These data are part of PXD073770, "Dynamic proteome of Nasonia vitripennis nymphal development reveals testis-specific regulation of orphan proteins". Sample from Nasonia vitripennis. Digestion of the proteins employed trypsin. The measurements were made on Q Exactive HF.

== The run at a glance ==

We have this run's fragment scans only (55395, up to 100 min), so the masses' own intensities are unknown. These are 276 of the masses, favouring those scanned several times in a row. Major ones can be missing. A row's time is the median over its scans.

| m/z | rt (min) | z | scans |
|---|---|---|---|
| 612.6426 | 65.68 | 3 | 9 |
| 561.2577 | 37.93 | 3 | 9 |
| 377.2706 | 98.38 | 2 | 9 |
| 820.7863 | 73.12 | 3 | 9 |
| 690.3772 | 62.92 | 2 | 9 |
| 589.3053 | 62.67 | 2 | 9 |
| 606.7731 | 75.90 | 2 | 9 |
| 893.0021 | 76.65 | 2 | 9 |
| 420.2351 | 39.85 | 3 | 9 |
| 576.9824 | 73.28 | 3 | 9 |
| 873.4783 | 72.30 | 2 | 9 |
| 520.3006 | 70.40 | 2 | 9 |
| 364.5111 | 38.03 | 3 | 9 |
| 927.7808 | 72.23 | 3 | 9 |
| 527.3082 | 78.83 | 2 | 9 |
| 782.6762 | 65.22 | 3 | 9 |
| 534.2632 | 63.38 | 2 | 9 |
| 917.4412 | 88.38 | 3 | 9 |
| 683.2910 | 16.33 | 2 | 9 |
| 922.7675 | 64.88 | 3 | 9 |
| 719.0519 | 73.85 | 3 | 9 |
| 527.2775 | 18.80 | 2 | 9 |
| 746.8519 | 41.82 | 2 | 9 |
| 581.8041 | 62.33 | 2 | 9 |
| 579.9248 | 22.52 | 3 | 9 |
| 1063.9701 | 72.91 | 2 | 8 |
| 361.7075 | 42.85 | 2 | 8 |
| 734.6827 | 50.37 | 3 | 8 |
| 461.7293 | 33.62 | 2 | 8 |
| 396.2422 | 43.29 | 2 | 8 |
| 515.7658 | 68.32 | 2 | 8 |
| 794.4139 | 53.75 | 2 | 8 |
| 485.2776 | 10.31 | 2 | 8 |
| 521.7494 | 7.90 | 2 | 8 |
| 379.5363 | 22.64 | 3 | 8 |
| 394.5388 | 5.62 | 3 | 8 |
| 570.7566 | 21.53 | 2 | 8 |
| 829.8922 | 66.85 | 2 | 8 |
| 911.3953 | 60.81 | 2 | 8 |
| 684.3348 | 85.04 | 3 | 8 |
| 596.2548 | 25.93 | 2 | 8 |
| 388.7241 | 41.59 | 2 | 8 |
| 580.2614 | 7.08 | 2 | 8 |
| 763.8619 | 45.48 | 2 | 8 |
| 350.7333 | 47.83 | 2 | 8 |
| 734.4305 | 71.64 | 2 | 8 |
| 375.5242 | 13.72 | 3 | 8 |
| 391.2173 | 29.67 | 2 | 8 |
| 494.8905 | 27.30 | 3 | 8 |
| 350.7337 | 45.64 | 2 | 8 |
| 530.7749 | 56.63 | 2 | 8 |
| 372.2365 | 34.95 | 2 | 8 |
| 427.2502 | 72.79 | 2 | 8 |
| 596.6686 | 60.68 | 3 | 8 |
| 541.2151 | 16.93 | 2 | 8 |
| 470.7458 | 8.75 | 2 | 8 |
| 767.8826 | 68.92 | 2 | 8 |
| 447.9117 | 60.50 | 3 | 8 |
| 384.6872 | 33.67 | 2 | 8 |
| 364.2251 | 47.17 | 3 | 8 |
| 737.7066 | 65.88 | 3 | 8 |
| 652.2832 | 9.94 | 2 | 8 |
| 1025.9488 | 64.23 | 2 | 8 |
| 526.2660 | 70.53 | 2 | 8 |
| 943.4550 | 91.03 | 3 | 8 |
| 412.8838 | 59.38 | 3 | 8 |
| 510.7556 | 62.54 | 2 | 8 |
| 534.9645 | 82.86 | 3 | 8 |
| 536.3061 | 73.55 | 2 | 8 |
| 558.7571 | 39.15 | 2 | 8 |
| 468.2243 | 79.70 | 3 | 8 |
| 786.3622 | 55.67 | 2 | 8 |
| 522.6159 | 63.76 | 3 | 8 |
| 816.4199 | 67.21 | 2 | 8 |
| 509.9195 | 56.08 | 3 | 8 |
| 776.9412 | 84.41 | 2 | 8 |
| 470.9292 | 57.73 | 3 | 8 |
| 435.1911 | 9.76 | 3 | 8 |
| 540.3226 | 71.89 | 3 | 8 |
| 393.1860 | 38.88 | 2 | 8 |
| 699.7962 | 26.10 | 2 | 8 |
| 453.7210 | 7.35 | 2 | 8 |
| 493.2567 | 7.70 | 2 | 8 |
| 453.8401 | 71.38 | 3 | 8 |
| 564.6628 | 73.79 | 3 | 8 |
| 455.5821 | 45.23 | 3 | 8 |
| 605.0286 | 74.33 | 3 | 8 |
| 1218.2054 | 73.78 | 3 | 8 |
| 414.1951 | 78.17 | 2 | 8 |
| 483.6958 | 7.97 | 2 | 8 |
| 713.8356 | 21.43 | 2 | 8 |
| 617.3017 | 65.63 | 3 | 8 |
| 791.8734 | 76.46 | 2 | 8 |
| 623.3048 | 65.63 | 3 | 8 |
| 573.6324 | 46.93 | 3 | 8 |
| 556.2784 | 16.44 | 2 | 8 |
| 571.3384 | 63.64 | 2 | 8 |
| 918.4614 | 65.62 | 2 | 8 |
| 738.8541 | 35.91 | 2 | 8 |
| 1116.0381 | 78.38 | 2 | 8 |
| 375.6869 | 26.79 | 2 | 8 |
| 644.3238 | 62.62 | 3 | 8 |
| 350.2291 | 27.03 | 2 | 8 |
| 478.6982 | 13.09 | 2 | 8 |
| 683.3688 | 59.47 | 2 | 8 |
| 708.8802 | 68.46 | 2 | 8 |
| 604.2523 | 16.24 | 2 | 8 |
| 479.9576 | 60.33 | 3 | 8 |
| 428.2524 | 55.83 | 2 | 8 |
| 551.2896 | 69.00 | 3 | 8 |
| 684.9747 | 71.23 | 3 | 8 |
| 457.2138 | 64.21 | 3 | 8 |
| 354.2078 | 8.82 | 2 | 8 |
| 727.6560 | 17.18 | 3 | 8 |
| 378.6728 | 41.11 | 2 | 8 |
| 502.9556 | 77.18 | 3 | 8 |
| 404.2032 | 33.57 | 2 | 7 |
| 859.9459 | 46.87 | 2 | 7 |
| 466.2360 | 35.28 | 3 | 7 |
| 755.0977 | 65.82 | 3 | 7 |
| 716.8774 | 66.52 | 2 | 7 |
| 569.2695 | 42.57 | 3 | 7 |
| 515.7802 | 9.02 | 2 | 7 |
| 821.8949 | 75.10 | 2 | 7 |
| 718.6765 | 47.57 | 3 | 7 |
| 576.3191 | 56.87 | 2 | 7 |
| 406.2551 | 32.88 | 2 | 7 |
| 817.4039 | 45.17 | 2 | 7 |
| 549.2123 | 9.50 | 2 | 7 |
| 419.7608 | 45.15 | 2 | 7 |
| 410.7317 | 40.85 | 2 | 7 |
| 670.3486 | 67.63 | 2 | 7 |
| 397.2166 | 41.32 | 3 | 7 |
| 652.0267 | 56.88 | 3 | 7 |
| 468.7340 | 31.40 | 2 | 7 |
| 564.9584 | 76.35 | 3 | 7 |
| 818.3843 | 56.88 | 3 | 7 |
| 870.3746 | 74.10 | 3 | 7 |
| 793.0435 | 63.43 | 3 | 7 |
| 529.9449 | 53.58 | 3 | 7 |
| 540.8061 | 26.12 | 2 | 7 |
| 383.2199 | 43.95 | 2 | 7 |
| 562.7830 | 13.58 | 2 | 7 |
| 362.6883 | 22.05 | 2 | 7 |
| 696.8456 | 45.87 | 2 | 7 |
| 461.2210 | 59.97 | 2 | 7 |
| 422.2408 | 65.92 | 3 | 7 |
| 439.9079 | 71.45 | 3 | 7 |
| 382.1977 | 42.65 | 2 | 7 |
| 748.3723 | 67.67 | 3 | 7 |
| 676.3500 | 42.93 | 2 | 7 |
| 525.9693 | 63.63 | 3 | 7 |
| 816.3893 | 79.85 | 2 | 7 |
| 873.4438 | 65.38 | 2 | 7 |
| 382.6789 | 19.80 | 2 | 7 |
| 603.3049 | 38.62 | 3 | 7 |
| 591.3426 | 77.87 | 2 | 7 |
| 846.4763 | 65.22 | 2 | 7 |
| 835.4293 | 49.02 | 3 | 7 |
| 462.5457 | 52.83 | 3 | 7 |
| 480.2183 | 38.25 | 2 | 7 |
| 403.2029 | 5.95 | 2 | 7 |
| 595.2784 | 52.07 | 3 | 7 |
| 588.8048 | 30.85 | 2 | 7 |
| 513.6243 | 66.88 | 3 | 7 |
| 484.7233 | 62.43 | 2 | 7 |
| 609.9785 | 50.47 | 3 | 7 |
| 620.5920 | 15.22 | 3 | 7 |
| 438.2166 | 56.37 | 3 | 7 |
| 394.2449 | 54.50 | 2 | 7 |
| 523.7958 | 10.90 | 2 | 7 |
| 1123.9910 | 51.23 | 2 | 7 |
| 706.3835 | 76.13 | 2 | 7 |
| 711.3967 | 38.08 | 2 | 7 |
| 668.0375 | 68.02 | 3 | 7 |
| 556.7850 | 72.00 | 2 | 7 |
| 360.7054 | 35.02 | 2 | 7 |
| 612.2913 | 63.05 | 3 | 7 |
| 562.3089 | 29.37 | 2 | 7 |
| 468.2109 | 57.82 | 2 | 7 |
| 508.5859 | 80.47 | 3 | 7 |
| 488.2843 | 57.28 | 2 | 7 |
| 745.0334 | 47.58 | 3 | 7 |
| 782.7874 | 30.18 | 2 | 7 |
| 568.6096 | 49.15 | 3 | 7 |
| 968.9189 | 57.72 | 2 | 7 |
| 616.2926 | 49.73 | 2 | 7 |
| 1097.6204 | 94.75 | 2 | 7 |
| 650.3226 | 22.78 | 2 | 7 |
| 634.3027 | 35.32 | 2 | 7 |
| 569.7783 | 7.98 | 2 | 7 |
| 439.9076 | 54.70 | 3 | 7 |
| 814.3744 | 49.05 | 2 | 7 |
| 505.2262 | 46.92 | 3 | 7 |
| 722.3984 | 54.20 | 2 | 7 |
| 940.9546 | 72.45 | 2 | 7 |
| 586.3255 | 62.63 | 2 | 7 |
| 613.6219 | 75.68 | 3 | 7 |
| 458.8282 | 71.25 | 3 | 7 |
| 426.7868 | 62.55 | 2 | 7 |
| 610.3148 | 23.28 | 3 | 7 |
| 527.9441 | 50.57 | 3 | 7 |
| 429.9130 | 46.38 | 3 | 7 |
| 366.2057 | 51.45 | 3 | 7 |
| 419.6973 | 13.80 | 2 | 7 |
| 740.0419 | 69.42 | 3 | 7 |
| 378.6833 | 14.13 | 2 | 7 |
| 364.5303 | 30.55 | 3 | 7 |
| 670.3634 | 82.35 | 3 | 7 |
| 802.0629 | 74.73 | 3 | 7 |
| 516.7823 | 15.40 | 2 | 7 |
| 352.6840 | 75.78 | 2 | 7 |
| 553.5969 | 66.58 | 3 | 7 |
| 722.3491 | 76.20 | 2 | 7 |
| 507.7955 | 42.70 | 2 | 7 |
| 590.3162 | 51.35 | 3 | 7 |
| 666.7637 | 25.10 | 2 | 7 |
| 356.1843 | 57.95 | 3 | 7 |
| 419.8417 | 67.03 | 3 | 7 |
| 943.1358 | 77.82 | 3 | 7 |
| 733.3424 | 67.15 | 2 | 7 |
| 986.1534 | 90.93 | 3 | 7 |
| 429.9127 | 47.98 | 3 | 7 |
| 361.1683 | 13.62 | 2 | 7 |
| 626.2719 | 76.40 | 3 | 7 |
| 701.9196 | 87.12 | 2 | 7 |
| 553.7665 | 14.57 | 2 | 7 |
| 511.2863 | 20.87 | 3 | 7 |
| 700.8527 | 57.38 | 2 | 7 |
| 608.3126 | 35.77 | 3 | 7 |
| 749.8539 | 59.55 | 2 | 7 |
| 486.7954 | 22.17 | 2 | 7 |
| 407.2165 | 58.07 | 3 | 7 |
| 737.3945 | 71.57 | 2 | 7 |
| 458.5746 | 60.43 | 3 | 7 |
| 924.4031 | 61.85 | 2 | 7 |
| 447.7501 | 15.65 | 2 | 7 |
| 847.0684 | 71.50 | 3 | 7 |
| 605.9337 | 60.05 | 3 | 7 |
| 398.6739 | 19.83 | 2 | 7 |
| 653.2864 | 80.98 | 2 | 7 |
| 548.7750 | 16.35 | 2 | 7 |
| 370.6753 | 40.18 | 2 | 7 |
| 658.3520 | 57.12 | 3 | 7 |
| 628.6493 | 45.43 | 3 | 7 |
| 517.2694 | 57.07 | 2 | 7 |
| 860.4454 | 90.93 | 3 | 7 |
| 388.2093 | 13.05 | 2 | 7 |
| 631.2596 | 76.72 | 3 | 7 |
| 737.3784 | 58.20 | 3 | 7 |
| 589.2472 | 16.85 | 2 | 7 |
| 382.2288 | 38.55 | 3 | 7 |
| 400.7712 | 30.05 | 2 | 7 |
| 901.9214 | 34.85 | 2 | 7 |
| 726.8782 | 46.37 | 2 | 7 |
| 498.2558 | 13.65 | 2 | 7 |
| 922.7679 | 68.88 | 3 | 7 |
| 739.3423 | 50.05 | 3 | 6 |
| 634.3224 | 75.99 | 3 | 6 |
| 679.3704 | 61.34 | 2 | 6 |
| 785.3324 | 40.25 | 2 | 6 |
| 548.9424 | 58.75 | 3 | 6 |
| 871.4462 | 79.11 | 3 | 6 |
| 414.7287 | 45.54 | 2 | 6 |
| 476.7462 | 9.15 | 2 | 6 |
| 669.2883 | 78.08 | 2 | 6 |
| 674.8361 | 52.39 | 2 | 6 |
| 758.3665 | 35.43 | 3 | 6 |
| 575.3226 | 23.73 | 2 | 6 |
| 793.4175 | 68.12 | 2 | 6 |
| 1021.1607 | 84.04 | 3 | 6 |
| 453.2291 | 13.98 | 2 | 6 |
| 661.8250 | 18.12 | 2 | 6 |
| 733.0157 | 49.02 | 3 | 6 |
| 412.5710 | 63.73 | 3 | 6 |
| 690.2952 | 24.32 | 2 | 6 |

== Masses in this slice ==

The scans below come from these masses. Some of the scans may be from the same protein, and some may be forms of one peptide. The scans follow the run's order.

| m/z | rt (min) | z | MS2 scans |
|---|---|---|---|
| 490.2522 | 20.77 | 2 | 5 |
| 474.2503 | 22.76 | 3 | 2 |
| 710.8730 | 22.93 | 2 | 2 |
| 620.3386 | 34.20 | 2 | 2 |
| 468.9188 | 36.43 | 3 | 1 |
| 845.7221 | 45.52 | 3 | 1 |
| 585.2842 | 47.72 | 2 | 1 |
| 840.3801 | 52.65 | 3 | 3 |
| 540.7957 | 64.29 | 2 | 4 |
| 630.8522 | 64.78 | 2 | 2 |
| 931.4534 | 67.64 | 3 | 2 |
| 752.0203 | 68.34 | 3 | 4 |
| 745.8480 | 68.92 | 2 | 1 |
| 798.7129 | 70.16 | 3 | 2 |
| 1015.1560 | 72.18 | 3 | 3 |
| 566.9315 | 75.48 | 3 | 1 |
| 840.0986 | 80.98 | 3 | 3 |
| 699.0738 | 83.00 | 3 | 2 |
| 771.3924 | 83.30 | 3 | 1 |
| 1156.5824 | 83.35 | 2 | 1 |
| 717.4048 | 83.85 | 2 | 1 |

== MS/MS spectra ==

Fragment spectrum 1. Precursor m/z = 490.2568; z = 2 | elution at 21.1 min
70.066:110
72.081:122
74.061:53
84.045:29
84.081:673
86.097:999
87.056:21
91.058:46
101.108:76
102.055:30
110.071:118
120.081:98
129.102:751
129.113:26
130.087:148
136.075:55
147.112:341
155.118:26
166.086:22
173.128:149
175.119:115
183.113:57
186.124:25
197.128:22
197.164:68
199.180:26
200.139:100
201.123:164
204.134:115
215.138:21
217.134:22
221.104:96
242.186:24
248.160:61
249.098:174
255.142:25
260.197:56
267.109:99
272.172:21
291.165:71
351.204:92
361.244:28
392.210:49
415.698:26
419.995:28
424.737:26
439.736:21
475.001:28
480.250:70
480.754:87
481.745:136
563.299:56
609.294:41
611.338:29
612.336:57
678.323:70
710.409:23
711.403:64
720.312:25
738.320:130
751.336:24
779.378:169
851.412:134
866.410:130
Putative peptide: KLEEEFGK
Assignment confidence: confident, 99%
Protein: Uncharacterized protein (A0A7M7H3I1)
Fragment annotation:
  147.112 y1
  204.134 y2
  351.204 y3
  480.250 y4
  609.294 y5
  738.320 y6
  851.412 y7
  242.186 b2
  129.102 y1-H2O
  130.087 y1-NH3
  186.124 y2-H2O
  720.312 y6-H2O
  101.108 a1
  481.745 precursor-NH3^2
  84.045 imm E-H2O
  84.081 imm K-NH3
  86.097 imm L/I
  102.055 imm E
  120.081 imm F
Further peaks fit a co-eluting peptide: ISTDSDITK (2+, m/z 490.25): b2 201.123, y2 248.160, y3 361.244, y5 563.299, y7 779.378, y8 866.410

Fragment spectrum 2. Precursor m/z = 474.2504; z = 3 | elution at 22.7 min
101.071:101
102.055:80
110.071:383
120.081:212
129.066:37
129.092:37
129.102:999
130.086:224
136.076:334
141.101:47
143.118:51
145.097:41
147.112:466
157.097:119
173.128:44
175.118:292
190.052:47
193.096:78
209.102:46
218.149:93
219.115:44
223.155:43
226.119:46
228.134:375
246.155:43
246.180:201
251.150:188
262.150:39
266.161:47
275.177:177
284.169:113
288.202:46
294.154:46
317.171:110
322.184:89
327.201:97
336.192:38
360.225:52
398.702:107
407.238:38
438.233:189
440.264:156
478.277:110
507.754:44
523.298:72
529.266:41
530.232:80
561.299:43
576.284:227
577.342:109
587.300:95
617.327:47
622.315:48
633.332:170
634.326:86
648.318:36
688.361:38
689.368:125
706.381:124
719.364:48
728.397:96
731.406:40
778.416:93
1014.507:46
Putative peptide: GVLHAVEQM[Oxidation]GVHK
Assignment confidence: confident, 99%
Protein: Uncharacterized protein (A0A7M7H3I1)
Fragment annotation:
  147.112 y1
  284.169 y2
  440.264 y4
  587.300 y5
  294.154 y5^2
  1014.507 y9
  507.754 y9^2
  576.284 y10^2
  157.097 b2
  407.238 b4
  478.277 b5
  577.342 b6
  706.381 b7
  130.086 y1-NH3
  266.161 y2-H2O
  523.298 y5-CH4SO
  262.150 y5-CH4SO^2
  129.102 a2
  209.102 internal HA
  223.155 internal LH-CO
  251.150 internal LH
  322.184 internal LHA
  101.071 imm Q
  102.055 imm E
  110.071 imm H

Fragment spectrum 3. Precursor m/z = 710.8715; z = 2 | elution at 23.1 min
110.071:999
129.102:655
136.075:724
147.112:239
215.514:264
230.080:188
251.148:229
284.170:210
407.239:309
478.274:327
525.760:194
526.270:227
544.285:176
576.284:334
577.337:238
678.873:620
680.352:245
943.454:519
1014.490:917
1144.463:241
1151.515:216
Same neutral mass as scan 2, in a different charge state and at about the same time. The peaks in common include that scan's b4, b5, b6, y1, y2, y9 and y10^2.
Putative peptide: GVLHAVEQM[Oxidation]GVHK
Assignment confidence: confident, 99%
Protein: Uncharacterized protein (A0A7M7H3I1)
Fragment annotation:
  147.112 y1
  284.170 y2
  943.454 y8
  1014.490 y9
  576.284 y10^2
  407.239 b4
  478.274 b5
  577.337 b6
  544.285 y10-CH4SO^2
  129.102 a2
  678.873 precursor-CH4SO^2
  251.148 internal LH
  110.071 imm H

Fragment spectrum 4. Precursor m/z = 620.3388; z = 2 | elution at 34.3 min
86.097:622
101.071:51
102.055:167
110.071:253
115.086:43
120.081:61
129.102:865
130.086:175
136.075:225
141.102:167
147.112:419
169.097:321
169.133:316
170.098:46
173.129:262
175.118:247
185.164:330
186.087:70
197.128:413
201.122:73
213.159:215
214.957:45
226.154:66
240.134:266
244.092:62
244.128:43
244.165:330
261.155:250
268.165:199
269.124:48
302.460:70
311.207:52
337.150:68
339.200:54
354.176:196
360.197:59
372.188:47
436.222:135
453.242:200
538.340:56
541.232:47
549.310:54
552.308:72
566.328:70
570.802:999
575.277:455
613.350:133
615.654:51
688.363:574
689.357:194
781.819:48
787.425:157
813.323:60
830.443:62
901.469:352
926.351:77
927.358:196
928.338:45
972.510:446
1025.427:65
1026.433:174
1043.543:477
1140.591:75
Putative peptide: VPAANVLGQENK
Assignment confidence: confident, 99%
Protein: Isovaleryl-CoA dehydrogenase, mitochondrial (100123480, A0A7M7GC17)
Fragment annotation:
  147.112 y1
  261.155 y2
  575.277 y5
  688.363 y6
  787.425 y7
  901.469 y8
  972.510 y9
  1043.543 y10
  1140.591 y11
  570.802 y11^2
  197.128 b2
  268.165 b3
  339.200 b4
  453.242 b5
  552.308 b6
  129.102 y1-H2O
  130.086 y1-NH3
  244.128 y2-NH3
  372.188 y3-H2O
  436.222 b5-NH3
  169.133 a2
  311.207 a4
  141.102 internal PA-CO
  169.097 internal PA
  185.164 internal VL-CO
  186.087 internal AN
  213.159 internal VL
  240.134 internal PAA
  244.092 internal EN
  354.176 internal PAAN
  566.328 internal PAANVL
  86.097 imm L/I
  101.071 imm Q
  102.055 imm E
  170.098 internal PA+i

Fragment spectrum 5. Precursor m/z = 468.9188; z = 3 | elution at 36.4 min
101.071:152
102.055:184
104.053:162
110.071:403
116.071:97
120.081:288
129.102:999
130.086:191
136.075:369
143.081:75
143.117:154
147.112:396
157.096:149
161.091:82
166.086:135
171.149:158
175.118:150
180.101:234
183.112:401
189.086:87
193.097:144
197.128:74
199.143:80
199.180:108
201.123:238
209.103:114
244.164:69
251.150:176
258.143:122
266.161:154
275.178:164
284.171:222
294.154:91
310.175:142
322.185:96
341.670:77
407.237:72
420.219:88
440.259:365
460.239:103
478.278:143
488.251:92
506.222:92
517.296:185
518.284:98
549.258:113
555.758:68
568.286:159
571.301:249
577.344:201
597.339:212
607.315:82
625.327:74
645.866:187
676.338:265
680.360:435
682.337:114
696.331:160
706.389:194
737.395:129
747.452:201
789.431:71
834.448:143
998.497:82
Against scan 3, this peptide measures about 15.99 Da lighter. The peaks in common include scan 3's b4, b5, b6, y1 and y2. Shifted by that mass, divided by the ion's charge: scan 3's y9 to 998.497, y10^2 to 568.286.
Putative peptide: GVLHAVEQMGVHK
Assignment confidence: confident, 99%
Protein: Uncharacterized protein (A0A7M7H3I1)
Fragment annotation:
  147.112 y1
  284.171 y2
  440.259 y4
  571.301 y5
  998.497 y9
  568.286 y10^2
  157.096 b2
  407.237 b4
  478.278 b5
  577.344 b6
  706.389 b7
  834.448 b8
  130.086 y1-NH3
  266.161 y2-H2O
  682.337 y6-NH3
  341.670 y6-NH3^2
  129.102 a2
  294.154 internal GVH
  322.185 internal LHA
  101.071 imm Q
  102.055 imm E
  104.053 imm M
  110.071 imm H

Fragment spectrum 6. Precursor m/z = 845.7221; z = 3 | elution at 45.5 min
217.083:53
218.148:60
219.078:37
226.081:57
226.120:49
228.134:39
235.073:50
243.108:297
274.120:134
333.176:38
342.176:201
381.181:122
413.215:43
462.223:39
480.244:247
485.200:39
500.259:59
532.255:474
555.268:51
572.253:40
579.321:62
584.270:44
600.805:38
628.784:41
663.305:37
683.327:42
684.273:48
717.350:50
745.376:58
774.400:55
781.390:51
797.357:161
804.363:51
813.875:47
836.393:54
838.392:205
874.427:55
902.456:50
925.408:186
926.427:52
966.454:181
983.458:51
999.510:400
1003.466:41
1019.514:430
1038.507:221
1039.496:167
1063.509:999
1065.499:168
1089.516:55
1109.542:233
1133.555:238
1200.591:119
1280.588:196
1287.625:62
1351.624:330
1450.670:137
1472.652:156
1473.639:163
Putative peptide: LC[Carbamidomethyl]SGEHIGALAM[Oxidation]SEPGAGSDVVSM[Oxidation]K
Assignment confidence: confident, 99%
Protein: Isovaleryl-CoA dehydrogenase, mitochondrial (100123480, A0A7M7GC17)
Fragment annotation:
  381.181 y3
  480.244 y4
  579.321 y5
  781.390 y7
  838.392 y8
  966.454 y10
  1063.509 y11
  532.255 y11^2
  926.427 y19^2
  274.120 b2
  684.273 b6
  797.357 b7
  925.408 b9
  1038.507 b10
  1109.542 b11
  555.268 b11^2
  628.784 b12^2
  1472.652 b14
  813.875 b16^2
  774.400 y8-CH4SO
  902.456 y10-CH4SO
  999.510 y11-CH4SO
  500.259 y11-CH4SO^2
  663.305 b13-H2O^2
  217.083 internal SE
  219.078 internal AM[Oxidation]
  235.073 internal M[Oxidation]S
  485.200 internal PGAGSD

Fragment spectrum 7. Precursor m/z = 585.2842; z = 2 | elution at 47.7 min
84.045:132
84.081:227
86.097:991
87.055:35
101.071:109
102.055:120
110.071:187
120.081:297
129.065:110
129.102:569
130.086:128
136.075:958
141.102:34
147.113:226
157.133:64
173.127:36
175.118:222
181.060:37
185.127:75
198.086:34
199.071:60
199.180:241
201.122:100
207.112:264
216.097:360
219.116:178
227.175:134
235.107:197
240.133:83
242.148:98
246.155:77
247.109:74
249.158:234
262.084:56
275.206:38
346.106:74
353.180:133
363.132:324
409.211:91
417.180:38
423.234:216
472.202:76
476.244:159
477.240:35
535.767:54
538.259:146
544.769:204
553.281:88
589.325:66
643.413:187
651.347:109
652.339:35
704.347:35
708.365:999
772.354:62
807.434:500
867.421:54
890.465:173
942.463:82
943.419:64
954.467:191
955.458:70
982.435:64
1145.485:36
Putative peptide: TNM[Oxidation]VGLDTFR
Assignment confidence: confident, 99%
Protein: Uncharacterized protein (A0A7M7H3I1)
Fragment annotation:
  175.118 y1
  423.234 y3
  538.259 y4
  651.347 y5
  708.365 y6
  807.434 y7
  954.467 y8
  216.097 b2
  363.132 b3
  890.465 y8-CH4SO
  198.086 b2-H2O
  199.071 b2-NH3
  346.106 b3-NH3
  553.281 precursor-CH4SO^2
  219.116 internal M[Oxidation]V-CO
  247.109 internal M[Oxidation]V
  262.084 internal NM[Oxidation]
  86.097 imm L/I
  87.055 imm N
  120.081 imm F

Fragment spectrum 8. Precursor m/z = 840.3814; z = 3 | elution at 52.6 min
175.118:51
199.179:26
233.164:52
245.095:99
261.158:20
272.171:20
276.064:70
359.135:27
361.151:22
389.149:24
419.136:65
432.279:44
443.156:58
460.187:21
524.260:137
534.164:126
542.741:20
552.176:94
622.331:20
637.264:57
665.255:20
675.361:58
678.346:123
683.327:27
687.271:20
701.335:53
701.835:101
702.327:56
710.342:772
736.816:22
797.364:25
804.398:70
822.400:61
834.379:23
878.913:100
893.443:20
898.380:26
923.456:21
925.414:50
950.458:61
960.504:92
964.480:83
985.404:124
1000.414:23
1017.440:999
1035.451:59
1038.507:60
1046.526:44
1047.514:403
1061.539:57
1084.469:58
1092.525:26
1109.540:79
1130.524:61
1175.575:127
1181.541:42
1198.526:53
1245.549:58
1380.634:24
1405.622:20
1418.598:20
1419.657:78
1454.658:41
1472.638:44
Compared with scan 6, the neutral mass is about 16.02 Da lighter. The peaks in common include scan 6's b7, b9, b10, b11 and b14.
Putative peptide: LC[Carbamidomethyl]SGEHIGALAM[Oxidation]SEPGAGSDVVSMK
Assignment confidence: fairly confident, 90%
Protein: Isovaleryl-CoA dehydrogenase, mitochondrial (100123480, A0A7M7GC17)
Fragment annotation:
  678.346 y6
  822.400 y8
  893.443 y9
  950.458 y10
  1047.514 y11
  524.260 y11^2
  361.151 b3
  797.364 b7
  925.414 b9
  1038.507 b10
  1109.540 b11
  1472.638 b14
  736.816 b14^2
  804.398 y8-H2O
  1454.658 b14-H2O
  834.379 precursor-H2O^3

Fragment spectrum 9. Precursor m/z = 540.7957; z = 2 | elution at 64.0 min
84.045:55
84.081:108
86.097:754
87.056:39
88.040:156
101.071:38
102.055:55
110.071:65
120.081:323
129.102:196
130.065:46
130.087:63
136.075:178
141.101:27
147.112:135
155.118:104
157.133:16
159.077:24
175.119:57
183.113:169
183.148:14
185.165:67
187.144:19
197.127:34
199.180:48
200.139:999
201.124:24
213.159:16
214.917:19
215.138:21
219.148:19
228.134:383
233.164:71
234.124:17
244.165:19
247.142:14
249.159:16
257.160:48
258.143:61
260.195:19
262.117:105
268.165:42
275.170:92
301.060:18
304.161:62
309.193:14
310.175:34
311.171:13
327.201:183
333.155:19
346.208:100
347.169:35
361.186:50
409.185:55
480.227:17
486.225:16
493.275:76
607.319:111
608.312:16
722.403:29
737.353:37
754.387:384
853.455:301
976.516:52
Putative peptide: NLVFNFAQK
Assignment confidence: confident, 99%
Protein: Isovaleryl-CoA dehydrogenase, mitochondrial (100123480, A0A7M7GC17)
Fragment annotation:
  147.112 y1
  275.170 y2
  346.208 y3
  493.275 y4
  247.142 y4^2
  607.319 y5
  304.161 y5^2
  754.387 y6
  853.455 y7
  228.134 b2
  327.201 b3
  129.102 y1-H2O
  130.087 y1-NH3
  257.160 y2-H2O
  258.143 y2-NH3
  737.353 y6-NH3
  309.193 b3-H2O
  310.175 b3-NH3
  87.056 a1
  200.139 a2
  185.165 internal LV-CO
  213.159 internal LV
  234.124 internal FN-CO
  262.117 internal FN
  333.155 internal NFA
  347.169 internal FAQ
  361.186 internal VFN
  409.185 internal FNF
  480.227 internal FNFA
  84.045 imm Q-NH3
  84.081 imm K-NH3
  86.097 imm L/I
  101.071 imm Q
  120.081 imm F

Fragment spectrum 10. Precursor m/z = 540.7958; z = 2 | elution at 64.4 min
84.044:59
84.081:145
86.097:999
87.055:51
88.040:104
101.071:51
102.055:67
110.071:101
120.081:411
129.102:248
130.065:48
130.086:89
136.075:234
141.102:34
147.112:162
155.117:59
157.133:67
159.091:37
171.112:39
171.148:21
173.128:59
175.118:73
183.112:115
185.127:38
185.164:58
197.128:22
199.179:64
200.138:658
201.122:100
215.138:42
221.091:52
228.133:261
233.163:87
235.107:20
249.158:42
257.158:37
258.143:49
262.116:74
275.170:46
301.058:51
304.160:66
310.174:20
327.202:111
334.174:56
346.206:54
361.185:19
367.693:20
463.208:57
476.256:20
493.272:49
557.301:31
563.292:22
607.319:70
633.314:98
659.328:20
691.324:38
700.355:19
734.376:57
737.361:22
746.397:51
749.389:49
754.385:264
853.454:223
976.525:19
Same precursor as scan 9 and at about the same time. Recurring here: scan 9's y1, y2, y3, y4, y5, y5^2, y6 and y7.
Putative peptide: NLVFNFAQK
Assignment confidence: confident, 99%
Protein: Isovaleryl-CoA dehydrogenase, mitochondrial (100123480, A0A7M7GC17)
Fragment annotation:
  147.112 y1
  275.170 y2
  346.206 y3
  493.272 y4
  607.319 y5
  304.160 y5^2
  754.385 y6
  853.454 y7
  228.133 b2
  327.202 b3
  129.102 y1-H2O
  130.086 y1-NH3
  257.158 y2-H2O
  258.143 y2-NH3
  737.361 y6-NH3
  310.174 b3-NH3
  87.055 a1
  200.138 a2
  262.116 internal FN
  361.185 internal VFN
  84.044 imm Q-NH3
  84.081 imm K-NH3
  86.097 imm L/I
  101.071 imm Q
  120.081 imm F

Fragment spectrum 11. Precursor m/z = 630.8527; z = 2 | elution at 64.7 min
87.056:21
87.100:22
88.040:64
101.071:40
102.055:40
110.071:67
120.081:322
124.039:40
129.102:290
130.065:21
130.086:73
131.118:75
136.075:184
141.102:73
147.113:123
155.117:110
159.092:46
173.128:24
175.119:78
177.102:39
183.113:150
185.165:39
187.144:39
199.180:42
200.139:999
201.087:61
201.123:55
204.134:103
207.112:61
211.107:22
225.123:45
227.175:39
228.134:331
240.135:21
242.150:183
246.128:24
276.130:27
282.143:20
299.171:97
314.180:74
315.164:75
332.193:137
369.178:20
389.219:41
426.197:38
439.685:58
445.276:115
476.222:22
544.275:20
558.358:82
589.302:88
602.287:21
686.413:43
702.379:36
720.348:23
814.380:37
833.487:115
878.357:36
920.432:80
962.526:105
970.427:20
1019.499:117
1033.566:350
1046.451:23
Putative peptide: NIAEFQLIQGK
Assignment confidence: confident, 99%
Protein: Isovaleryl-CoA dehydrogenase, mitochondrial (100123480, A0A7M7GC17)
Fragment annotation:
  147.113 y1
  204.134 y2
  332.193 y3
  445.276 y4
  558.358 y5
  686.413 y6
  833.487 y7
  962.526 y8
  1033.566 y9
  228.134 b2
  299.171 b3
  129.102 y1-H2O
  130.086 y1-NH3
  314.180 y3-H2O
  315.164 y3-NH3
  211.107 b2-NH3
  282.143 b3-NH3
  87.056 a1
  200.139 a2
  199.180 internal LI-CO
  201.087 internal AE
  227.175 internal LI
  242.150 internal QL
  389.219 internal FQL
  101.071 imm Q
  102.055 imm E
  120.081 imm F

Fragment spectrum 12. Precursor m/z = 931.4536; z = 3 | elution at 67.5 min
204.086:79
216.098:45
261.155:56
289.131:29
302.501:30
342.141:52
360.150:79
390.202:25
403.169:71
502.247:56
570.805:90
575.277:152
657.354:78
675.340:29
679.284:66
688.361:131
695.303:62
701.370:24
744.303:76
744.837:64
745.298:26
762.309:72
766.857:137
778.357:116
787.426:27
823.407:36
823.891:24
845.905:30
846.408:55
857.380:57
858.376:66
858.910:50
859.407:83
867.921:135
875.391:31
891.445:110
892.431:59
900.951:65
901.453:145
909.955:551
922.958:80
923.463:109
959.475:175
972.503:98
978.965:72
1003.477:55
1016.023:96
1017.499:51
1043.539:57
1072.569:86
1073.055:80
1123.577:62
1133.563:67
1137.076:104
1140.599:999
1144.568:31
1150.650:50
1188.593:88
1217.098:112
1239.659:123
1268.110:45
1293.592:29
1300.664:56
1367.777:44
Against scan 4, the neutral mass is about 1552.68 Da heavier. Recurring here: that scan's y2, y5, y6, y7, y9, y10, y11 and y11^2.
Putative peptide: GSNTC[Carbamidomethyl]ELIFENC[Carbamidomethyl]KVPAANVLGQENK
Assignment confidence: confident, 99%
Protein: Isovaleryl-CoA dehydrogenase, mitochondrial (100123480, A0A7M7GC17)
Fragment annotation:
  261.155 y2
  390.202 y3
  575.277 y5
  688.361 y6
  787.426 y7
  972.503 y9
  1043.539 y10
  1140.599 y11
  570.805 y11^2
  1239.659 y12
  1367.777 y13
  959.475 y17^2
  1016.023 y18^2
  1072.569 y19^2
  1137.076 y20^2
  1217.098 y21^2
  360.150 b4
  762.309 b7
  875.391 b8
  1003.477 b18^2
  1123.577 y11-NH3
  342.141 b4-H2O
  744.303 b7-H2O
  857.380 b8-H2O
  858.376 b8-NH3
  216.098 internal NT
  289.131 internal C[Carbamidomethyl]K
  502.247 internal NC[Carbamidomethyl]KV

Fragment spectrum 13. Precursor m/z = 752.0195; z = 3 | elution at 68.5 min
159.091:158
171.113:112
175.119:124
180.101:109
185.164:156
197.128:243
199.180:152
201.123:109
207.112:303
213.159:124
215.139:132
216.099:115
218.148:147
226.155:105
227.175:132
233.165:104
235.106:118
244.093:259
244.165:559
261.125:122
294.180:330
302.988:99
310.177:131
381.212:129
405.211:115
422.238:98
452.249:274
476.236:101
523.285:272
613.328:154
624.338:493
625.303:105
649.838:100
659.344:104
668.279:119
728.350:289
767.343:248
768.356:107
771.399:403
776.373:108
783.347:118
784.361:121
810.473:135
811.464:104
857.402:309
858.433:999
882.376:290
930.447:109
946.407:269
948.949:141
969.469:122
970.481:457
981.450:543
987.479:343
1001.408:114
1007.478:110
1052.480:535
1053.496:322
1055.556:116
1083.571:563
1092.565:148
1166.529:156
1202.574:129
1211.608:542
Putative peptide: FGYYHVDVANTESFTAAYAK
Assignment confidence: confident, 99%
Protein: Uncharacterized protein (A0A7M7H3I1)
Fragment annotation:
  218.148 y2
  381.212 y3
  452.249 y4
  523.285 y5
  624.338 y6
  771.399 y7
  858.433 y8
  987.479 y9
  1202.574 y11
  668.279 b5
  767.343 b6
  882.376 b7
  981.450 b8
  1052.480 b9
  1166.529 b10
  201.123 y2-NH3
  969.469 y9-H2O
Further peaks fit a co-eluting peptide: IRDLDDELLQFK (2+, m/z 752.90): y2 294.180, y3 422.238, b5 613.328, b7 857.402, b8 970.481, b9 1083.571

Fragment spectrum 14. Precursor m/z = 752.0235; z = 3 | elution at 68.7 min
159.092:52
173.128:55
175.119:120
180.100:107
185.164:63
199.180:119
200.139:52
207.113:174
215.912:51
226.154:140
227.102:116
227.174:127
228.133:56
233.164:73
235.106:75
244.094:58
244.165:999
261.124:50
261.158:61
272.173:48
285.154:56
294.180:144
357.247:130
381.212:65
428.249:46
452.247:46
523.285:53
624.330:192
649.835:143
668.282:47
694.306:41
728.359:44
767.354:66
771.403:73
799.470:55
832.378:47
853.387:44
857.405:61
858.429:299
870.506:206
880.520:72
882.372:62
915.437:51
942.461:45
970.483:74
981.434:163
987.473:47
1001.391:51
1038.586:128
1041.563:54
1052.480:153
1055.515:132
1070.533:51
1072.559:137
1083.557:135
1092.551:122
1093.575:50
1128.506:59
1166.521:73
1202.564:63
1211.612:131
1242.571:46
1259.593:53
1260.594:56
The same precursor as scan 13 and at about the same time. Recurring here: that scan's y3, y4, y5, y6, y7, y8, y9 and y11.
Putative peptide: FGYYHVDVANTESFTAAYAK
Assignment confidence: confident, 99%
Protein: Uncharacterized protein (A0A7M7H3I1)
Fragment annotation:
  381.212 y3
  452.247 y4
  523.285 y5
  624.330 y6
  771.403 y7
  858.429 y8
  987.473 y9
  1202.564 y11
  668.282 b5
  767.354 b6
  882.372 b7
  981.434 b8
  1052.480 b9
  1166.521 b10
  200.139 y2-H2O
  285.154 internal VAN

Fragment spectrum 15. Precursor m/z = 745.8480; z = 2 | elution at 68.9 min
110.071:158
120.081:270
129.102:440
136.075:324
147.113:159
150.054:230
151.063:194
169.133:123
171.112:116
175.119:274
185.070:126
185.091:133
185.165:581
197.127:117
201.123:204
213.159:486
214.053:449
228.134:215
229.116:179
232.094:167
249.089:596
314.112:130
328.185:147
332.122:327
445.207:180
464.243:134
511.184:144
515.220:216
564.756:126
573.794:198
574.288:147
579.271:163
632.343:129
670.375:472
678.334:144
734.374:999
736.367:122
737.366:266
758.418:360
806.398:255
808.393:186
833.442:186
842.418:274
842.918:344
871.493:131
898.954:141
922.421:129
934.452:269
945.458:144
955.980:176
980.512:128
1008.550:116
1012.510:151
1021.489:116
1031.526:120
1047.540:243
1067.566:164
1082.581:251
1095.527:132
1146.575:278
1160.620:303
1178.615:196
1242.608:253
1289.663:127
Putative peptide: TM[Oxidation]FDFVPTEM[Oxidation]IK
Assignment confidence: confident, 99%
Protein: Uncharacterized protein (A0A7M7H3I1)
Fragment annotation:
  147.113 y1
  734.374 y6
  833.442 y7
  980.512 y8
  1095.527 y9
  1242.608 y10
  249.089 b2
  511.184 b4
  129.102 y1-H2O
  670.375 y6-CH4SO
  1178.615 y10-CH4SO
  185.091 b2-CH4SO
  120.081 imm F

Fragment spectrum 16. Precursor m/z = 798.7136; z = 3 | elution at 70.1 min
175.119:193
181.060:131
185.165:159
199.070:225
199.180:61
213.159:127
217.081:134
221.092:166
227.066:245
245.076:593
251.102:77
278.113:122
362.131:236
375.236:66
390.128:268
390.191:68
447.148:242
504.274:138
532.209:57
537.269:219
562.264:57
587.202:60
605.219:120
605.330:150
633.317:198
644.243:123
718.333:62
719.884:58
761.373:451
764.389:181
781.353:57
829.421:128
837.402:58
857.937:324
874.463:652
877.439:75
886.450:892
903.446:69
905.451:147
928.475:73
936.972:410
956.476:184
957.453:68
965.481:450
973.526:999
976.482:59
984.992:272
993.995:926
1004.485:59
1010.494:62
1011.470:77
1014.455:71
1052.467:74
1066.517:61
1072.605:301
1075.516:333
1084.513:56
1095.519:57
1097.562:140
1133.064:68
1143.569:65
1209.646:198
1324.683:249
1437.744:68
Putative peptide: EDYGGTGGGYLDHVVIQEELSR
Assignment confidence: confident, 99%
Protein: Isovaleryl-CoA dehydrogenase, mitochondrial (100123480, A0A7M7GC17)
Fragment annotation:
  175.119 y1
  375.236 y3
  504.274 y4
  633.317 y5
  761.373 y6
  874.463 y7
  973.526 y8
  1072.605 y9
  1209.646 y10
  605.330 y10^2
  1324.683 y11
  1437.744 y12
  829.421 y14^2
  857.937 y15^2
  886.450 y16^2
  936.972 y17^2
  965.481 y18^2
  993.995 y19^2
  1075.516 y20^2
  245.076 b2
  877.439 y16-H2O^2
  956.476 y18-H2O^2
  984.992 y19-H2O^2
  1066.517 y20-H2O^2
  227.066 b2-H2O
  390.128 b3-H2O
  447.148 b4-H2O
  605.219 b6-H2O
  217.081 a2
  185.165 internal VI-CO
  213.159 internal VI
  221.092 internal YG
  278.113 internal YGG

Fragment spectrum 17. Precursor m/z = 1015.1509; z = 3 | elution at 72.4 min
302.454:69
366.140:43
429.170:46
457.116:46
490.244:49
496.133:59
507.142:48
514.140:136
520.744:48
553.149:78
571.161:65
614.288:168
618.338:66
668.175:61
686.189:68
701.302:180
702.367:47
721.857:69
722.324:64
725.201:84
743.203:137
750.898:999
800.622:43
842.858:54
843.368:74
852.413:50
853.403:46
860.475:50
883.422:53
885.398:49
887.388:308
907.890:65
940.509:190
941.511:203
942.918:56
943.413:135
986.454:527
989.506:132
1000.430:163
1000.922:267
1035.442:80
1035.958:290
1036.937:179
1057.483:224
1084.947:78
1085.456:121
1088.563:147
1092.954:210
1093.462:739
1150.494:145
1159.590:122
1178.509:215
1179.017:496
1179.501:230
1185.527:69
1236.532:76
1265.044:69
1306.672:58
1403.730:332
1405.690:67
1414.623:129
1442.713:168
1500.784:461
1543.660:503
Putative peptide: KGDEGDVWVAQNDEPPFAVEEIKDVEK
Assignment confidence: fairly confident, 90%
Protein: Uncharacterized protein (A0A7M7H3I1)
Fragment annotation:
  490.244 y4
  618.338 y5
  860.475 y7
  989.506 y8
  1088.563 y9
  1159.590 y10
  1306.672 y11
  1403.730 y12
  702.367 y12^2
  1500.784 y13
  750.898 y13^2
  701.302 b7
  887.388 b8
  986.454 b9
  1057.483 b10
  1185.527 b11
  1414.623 b13
  1543.660 b14
  942.918 b17^2
  520.744 b10-NH3^2
  429.170 internal AQND

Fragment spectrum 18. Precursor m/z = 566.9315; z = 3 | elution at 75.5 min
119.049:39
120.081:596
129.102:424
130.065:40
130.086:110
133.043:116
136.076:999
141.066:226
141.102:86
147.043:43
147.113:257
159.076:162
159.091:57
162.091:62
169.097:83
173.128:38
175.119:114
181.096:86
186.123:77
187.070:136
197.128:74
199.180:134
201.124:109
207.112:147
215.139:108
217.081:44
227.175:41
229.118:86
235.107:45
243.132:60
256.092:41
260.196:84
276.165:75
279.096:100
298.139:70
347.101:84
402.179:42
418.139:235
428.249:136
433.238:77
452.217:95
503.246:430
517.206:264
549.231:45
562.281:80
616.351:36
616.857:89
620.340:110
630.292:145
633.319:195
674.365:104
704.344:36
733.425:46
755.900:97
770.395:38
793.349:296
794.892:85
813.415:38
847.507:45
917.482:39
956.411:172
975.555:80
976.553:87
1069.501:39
Putative peptide: DC[Carbamidomethyl]AAVILYC[Carbamidomethyl]AENATK
Assignment confidence: confident, 98%
Protein: Isovaleryl-CoA dehydrogenase, mitochondrial (100123480, A0A7M7GC17)
Fragment annotation:
  147.113 y1
  433.238 y4
  562.281 y5
  633.319 y6
  793.349 y7
  956.411 y8
  1069.501 y9
  347.101 b3
  418.139 b4
  517.206 b5
  630.292 b6
  129.102 y1-H2O
  130.086 y1-NH3
  402.179 internal C[Carbamidomethyl]AAV
  133.043 imm C(cam)
  136.076 imm Y

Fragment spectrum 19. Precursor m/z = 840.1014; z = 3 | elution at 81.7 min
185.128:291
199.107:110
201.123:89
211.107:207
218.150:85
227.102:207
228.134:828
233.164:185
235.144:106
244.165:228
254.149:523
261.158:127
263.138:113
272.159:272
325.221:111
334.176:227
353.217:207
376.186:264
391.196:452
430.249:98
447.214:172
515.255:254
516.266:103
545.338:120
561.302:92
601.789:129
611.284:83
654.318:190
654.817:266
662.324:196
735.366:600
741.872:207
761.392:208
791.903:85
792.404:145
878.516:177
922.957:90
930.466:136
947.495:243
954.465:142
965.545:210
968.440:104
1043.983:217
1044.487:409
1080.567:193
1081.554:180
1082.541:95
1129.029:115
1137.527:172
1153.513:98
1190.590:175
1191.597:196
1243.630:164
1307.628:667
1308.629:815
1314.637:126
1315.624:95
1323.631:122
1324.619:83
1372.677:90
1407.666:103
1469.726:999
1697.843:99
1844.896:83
Putative peptide: VQYVAIFDLPEYDSPHVVEGLK
Assignment confidence: confident, 99%
Protein: Uncharacterized protein (A0A7M7H3I1)
Fragment annotation:
  878.516 y8
  965.545 y9
  1080.567 y10
  1243.630 y11
  1372.677 y12
  1469.726 y13
  735.366 y13^2
  791.903 y14^2
  1697.843 y15
  1844.896 y16
  922.957 y16^2
  228.134 b2
  391.196 b3
  561.302 b5
  211.107 b2-NH3
  334.176 internal YVA
  376.186 internal IFD
  792.404 y14^2+i

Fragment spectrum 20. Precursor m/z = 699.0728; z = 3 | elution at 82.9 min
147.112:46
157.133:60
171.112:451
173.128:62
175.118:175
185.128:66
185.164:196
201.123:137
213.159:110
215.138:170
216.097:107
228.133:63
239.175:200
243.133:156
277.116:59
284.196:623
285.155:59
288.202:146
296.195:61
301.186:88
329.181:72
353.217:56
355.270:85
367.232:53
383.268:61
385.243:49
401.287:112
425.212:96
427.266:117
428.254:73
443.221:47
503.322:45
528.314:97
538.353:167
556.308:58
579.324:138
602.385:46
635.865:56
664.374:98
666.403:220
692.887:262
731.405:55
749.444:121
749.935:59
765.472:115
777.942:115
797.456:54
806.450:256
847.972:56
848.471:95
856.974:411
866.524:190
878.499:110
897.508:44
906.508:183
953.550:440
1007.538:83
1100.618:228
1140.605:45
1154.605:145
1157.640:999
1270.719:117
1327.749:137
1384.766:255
Putative peptide: VAIVTGGLGGIGFSTVQHLLR
Assignment confidence: confident, 99%
Protein: Uncharacterized protein (A0A7M7H3I1)
Fragment annotation:
  175.118 y1
  288.202 y2
  401.287 y3
  666.403 y5
  765.472 y6
  866.524 y7
  953.550 y8
  1100.618 y9
  1157.640 y10
  579.324 y10^2
  1270.719 y11
  635.865 y11^2
  1327.749 y12
  664.374 y12^2
  1384.766 y13
  692.887 y13^2
  777.942 y15^2
  806.450 y16^2
  856.974 y17^2
  906.508 y18^2
  171.112 b2
  284.196 b3
  383.268 b4
  1140.605 y10-NH3
  897.508 y18-H2O^2
  355.270 a4
  157.133 internal AI-CO
  173.128 internal VT-CO
  185.128 internal AI
  185.164 internal IV-CO
  201.123 internal VT
  213.159 internal IV
  216.097 internal TGG
  228.133 internal VQ
  285.155 internal GGLG
  329.181 internal TVQ
  385.243 internal AIVT

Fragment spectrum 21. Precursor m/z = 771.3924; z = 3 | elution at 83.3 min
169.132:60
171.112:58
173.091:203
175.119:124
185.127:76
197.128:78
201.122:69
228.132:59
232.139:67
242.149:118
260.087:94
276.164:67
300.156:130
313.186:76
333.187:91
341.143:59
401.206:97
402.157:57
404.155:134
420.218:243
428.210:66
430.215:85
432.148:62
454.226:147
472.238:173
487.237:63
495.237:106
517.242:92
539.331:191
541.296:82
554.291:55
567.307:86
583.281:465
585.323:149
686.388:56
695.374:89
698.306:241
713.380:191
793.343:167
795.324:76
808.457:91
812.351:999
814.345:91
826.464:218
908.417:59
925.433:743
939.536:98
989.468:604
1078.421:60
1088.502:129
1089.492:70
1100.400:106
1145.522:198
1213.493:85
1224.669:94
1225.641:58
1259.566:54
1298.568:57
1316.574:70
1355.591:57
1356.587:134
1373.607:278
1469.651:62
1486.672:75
Putative peptide: TALDAIQILGGNGYINDYSTGR
Assignment confidence: confident, 99%
Protein: Isovaleryl-CoA dehydrogenase, mitochondrial (100123480, A0A7M7GC17)
Fragment annotation:
  175.119 y1
  232.139 y2
  333.187 y3
  420.218 y4
  583.281 y5
  698.306 y6
  812.351 y7
  925.433 y8
  1088.502 y9
  1145.522 y10
  1259.566 y11
  1316.574 y12
  1373.607 y13
  1486.672 y14
  173.091 b2
  401.206 b4
  472.238 b5
  585.323 b6
  713.380 b7
  826.464 b8
  939.536 b9
  1224.669 b13
  341.143 y6-NH3^2
  795.324 y7-NH3
  908.417 y8-NH3
  1298.568 y12-H2O
  1355.591 y13-H2O
  1356.587 y13-NH3
  1469.651 y14-NH3
  454.226 b5-H2O
  567.307 b6-H2O
  695.374 b7-H2O
  808.457 b8-H2O
  171.112 internal LG
  185.127 internal AL
  228.132 internal IN
  242.149 internal IQ
  300.156 internal ALD
  313.186 internal AIQ
  428.210 internal DAIQ

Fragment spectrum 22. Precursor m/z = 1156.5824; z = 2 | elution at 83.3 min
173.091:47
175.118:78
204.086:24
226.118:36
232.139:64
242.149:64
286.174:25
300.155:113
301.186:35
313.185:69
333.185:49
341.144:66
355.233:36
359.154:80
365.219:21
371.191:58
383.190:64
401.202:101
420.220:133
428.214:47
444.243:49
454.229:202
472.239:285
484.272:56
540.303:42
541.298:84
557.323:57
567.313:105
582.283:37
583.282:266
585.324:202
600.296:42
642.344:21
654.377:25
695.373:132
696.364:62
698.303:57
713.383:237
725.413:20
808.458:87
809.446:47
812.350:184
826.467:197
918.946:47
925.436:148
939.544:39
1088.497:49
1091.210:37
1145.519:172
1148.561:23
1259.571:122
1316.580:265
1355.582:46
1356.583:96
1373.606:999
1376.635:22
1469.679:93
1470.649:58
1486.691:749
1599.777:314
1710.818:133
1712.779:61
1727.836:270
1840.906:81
The same neutral mass as scan 21, in a different charge state and at about the same time. The peaks in common include that scan's y7, y8, y9, y10, y11, y12, y13 and y14.
Putative peptide: TALDAIQILGGNGYINDYSTGR
Assignment confidence: confident, 99%
Protein: Isovaleryl-CoA dehydrogenase, mitochondrial (100123480, A0A7M7GC17)
Fragment annotation:
  175.118 y1
  232.139 y2
  333.185 y3
  420.220 y4
  583.282 y5
  698.303 y6
  812.350 y7
  925.436 y8
  1088.497 y9
  1145.519 y10
  1259.571 y11
  1316.580 y12
  1373.606 y13
  1486.691 y14
  1599.777 y15
  1727.836 y16
  1840.906 y17
  173.091 b2
  286.174 b3
  401.202 b4
  472.239 b5
  585.324 b6
  713.383 b7
  826.467 b8
  939.544 b9
  1355.582 y13-H2O
  1356.583 y13-NH3
  1469.679 y14-NH3
  1710.818 y16-NH3
  383.190 b4-H2O
  454.229 b5-H2O
  567.313 b6-H2O
  695.373 b7-H2O
  696.364 b7-NH3
  808.458 b8-H2O
  809.446 b8-NH3
  444.243 a5
  242.149 internal IQ
  300.155 internal ALD
  313.185 internal AIQ
  355.233 internal IQI
  371.191 internal ALDA
  428.214 internal DAIQ

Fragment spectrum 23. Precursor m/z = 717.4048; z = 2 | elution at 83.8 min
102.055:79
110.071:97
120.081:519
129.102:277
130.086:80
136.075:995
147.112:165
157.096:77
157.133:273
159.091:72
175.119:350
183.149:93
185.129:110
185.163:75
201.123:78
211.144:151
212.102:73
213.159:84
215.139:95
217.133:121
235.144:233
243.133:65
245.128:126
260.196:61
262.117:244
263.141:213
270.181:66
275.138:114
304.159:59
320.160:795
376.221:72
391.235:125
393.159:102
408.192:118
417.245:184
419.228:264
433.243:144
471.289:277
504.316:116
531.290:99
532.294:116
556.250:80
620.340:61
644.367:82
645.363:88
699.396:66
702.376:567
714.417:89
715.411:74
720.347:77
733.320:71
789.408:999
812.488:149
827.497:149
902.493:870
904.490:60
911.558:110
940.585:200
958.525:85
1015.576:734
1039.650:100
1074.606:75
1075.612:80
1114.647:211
Putative peptide: GVYVLLSGLDLER
Assignment confidence: confident, 99%
Protein: Isovaleryl-CoA dehydrogenase, mitochondrial (100123480, A0A7M7GC17)
Fragment annotation:
  175.119 y1
  304.159 y2
  417.245 y3
  702.376 y6
  789.408 y7
  902.493 y8
  1015.576 y9
  1114.647 y10
  157.096 b2
  320.160 b3
  419.228 b4
  714.417 b7-H2O
  129.102 a2
  391.235 a4
  185.163 internal VL-CO
  201.123 internal LS
  213.159 internal VL
  215.139 internal LE-CO
  235.144 internal VY-CO
  243.133 internal LE
  263.141 internal VY
  376.221 internal YVL
  102.055 imm E
  136.075 imm Y

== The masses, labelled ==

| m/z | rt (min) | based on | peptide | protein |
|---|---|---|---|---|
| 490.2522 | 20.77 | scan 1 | KLEEEFGK | Uncharacterized protein (A0A7M7H3I1) |
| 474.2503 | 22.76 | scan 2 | GVLHAVEQM[Oxidation]GVHK | Uncharacterized protein (A0A7M7H3I1) |
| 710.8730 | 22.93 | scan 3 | GVLHAVEQM[Oxidation]GVHK | Uncharacterized protein (A0A7M7H3I1) |
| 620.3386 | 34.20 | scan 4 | VPAANVLGQENK | Isovaleryl-CoA dehydrogenase, mitochondrial (A0A7M7GC17) |
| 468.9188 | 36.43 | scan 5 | GVLHAVEQMGVHK | Uncharacterized protein (A0A7M7H3I1) |
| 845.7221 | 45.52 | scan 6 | LC[Carbamidomethyl]SGEHIGALAM[Oxidation]SEPGAGSDVVSM[Oxidation]K | Isovaleryl-CoA dehydrogenase, mitochondrial (A0A7M7GC17) |
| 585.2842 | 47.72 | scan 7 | TNM[Oxidation]VGLDTFR | Uncharacterized protein (A0A7M7H3I1) |
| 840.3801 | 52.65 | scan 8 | LC[Carbamidomethyl]SGEHIGALAM[Oxidation]SEPGAGSDVVSMK | Isovaleryl-CoA dehydrogenase, mitochondrial (A0A7M7GC17) |
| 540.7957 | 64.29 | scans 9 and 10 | NLVFNFAQK | Isovaleryl-CoA dehydrogenase, mitochondrial (A0A7M7GC17) |
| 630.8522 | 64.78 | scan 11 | NIAEFQLIQGK | Isovaleryl-CoA dehydrogenase, mitochondrial (A0A7M7GC17) |
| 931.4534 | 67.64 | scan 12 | GSNTC[Carbamidomethyl]ELIFENC[Carbamidomethyl]KVPAANVLGQENK | Isovaleryl-CoA dehydrogenase, mitochondrial (A0A7M7GC17) |
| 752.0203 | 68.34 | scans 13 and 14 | FGYYHVDVANTESFTAAYAK | Uncharacterized protein (A0A7M7H3I1) |
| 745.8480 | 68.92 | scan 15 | TM[Oxidation]FDFVPTEM[Oxidation]IK | Uncharacterized protein (A0A7M7H3I1) |
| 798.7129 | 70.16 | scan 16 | EDYGGTGGGYLDHVVIQEELSR | Isovaleryl-CoA dehydrogenase, mitochondrial (A0A7M7GC17) |
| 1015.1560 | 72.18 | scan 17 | KGDEGDVWVAQNDEPPFAVEEIKDVEK | Uncharacterized protein (A0A7M7H3I1) |
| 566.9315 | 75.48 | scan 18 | DC[Carbamidomethyl]AAVILYC[Carbamidomethyl]AENATK | Isovaleryl-CoA dehydrogenase, mitochondrial (A0A7M7GC17) |
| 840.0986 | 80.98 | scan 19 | VQYVAIFDLPEYDSPHVVEGLK | Uncharacterized protein (A0A7M7H3I1) |
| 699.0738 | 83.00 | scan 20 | VAIVTGGLGGIGFSTVQHLLR | Uncharacterized protein (A0A7M7H3I1) |
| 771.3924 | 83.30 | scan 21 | TALDAIQILGGNGYINDYSTGR | Isovaleryl-CoA dehydrogenase, mitochondrial (A0A7M7GC17) |
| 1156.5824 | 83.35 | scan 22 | TALDAIQILGGNGYINDYSTGR | Isovaleryl-CoA dehydrogenase, mitochondrial (A0A7M7GC17) |
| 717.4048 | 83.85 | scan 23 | GVYVLLSGLDLER | Isovaleryl-CoA dehydrogenase, mitochondrial (A0A7M7GC17) |

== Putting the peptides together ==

- Scans 1, 2, 3, 5, 7, 13, 14, 15, 17, 19 and 20: 8 peptides of Uncharacterized protein (A0A7M7H3I1). These scans cover residues 45-65, 68-97, 100-119, 156-168, 228-237, 239-250 and 273-299 of its 304 residues.
- Scans 4, 6, 8, 9, 10, 11, 12, 16, 18, 21, 22 and 23: 9 peptides of Isovaleryl-CoA dehydrogenase, mitochondrial (100123480, A0A7M7GC17). These scans cover residues 51-59, 96-117, 153-177, 247-284, 315-325 and 356-392 of its 423 residues.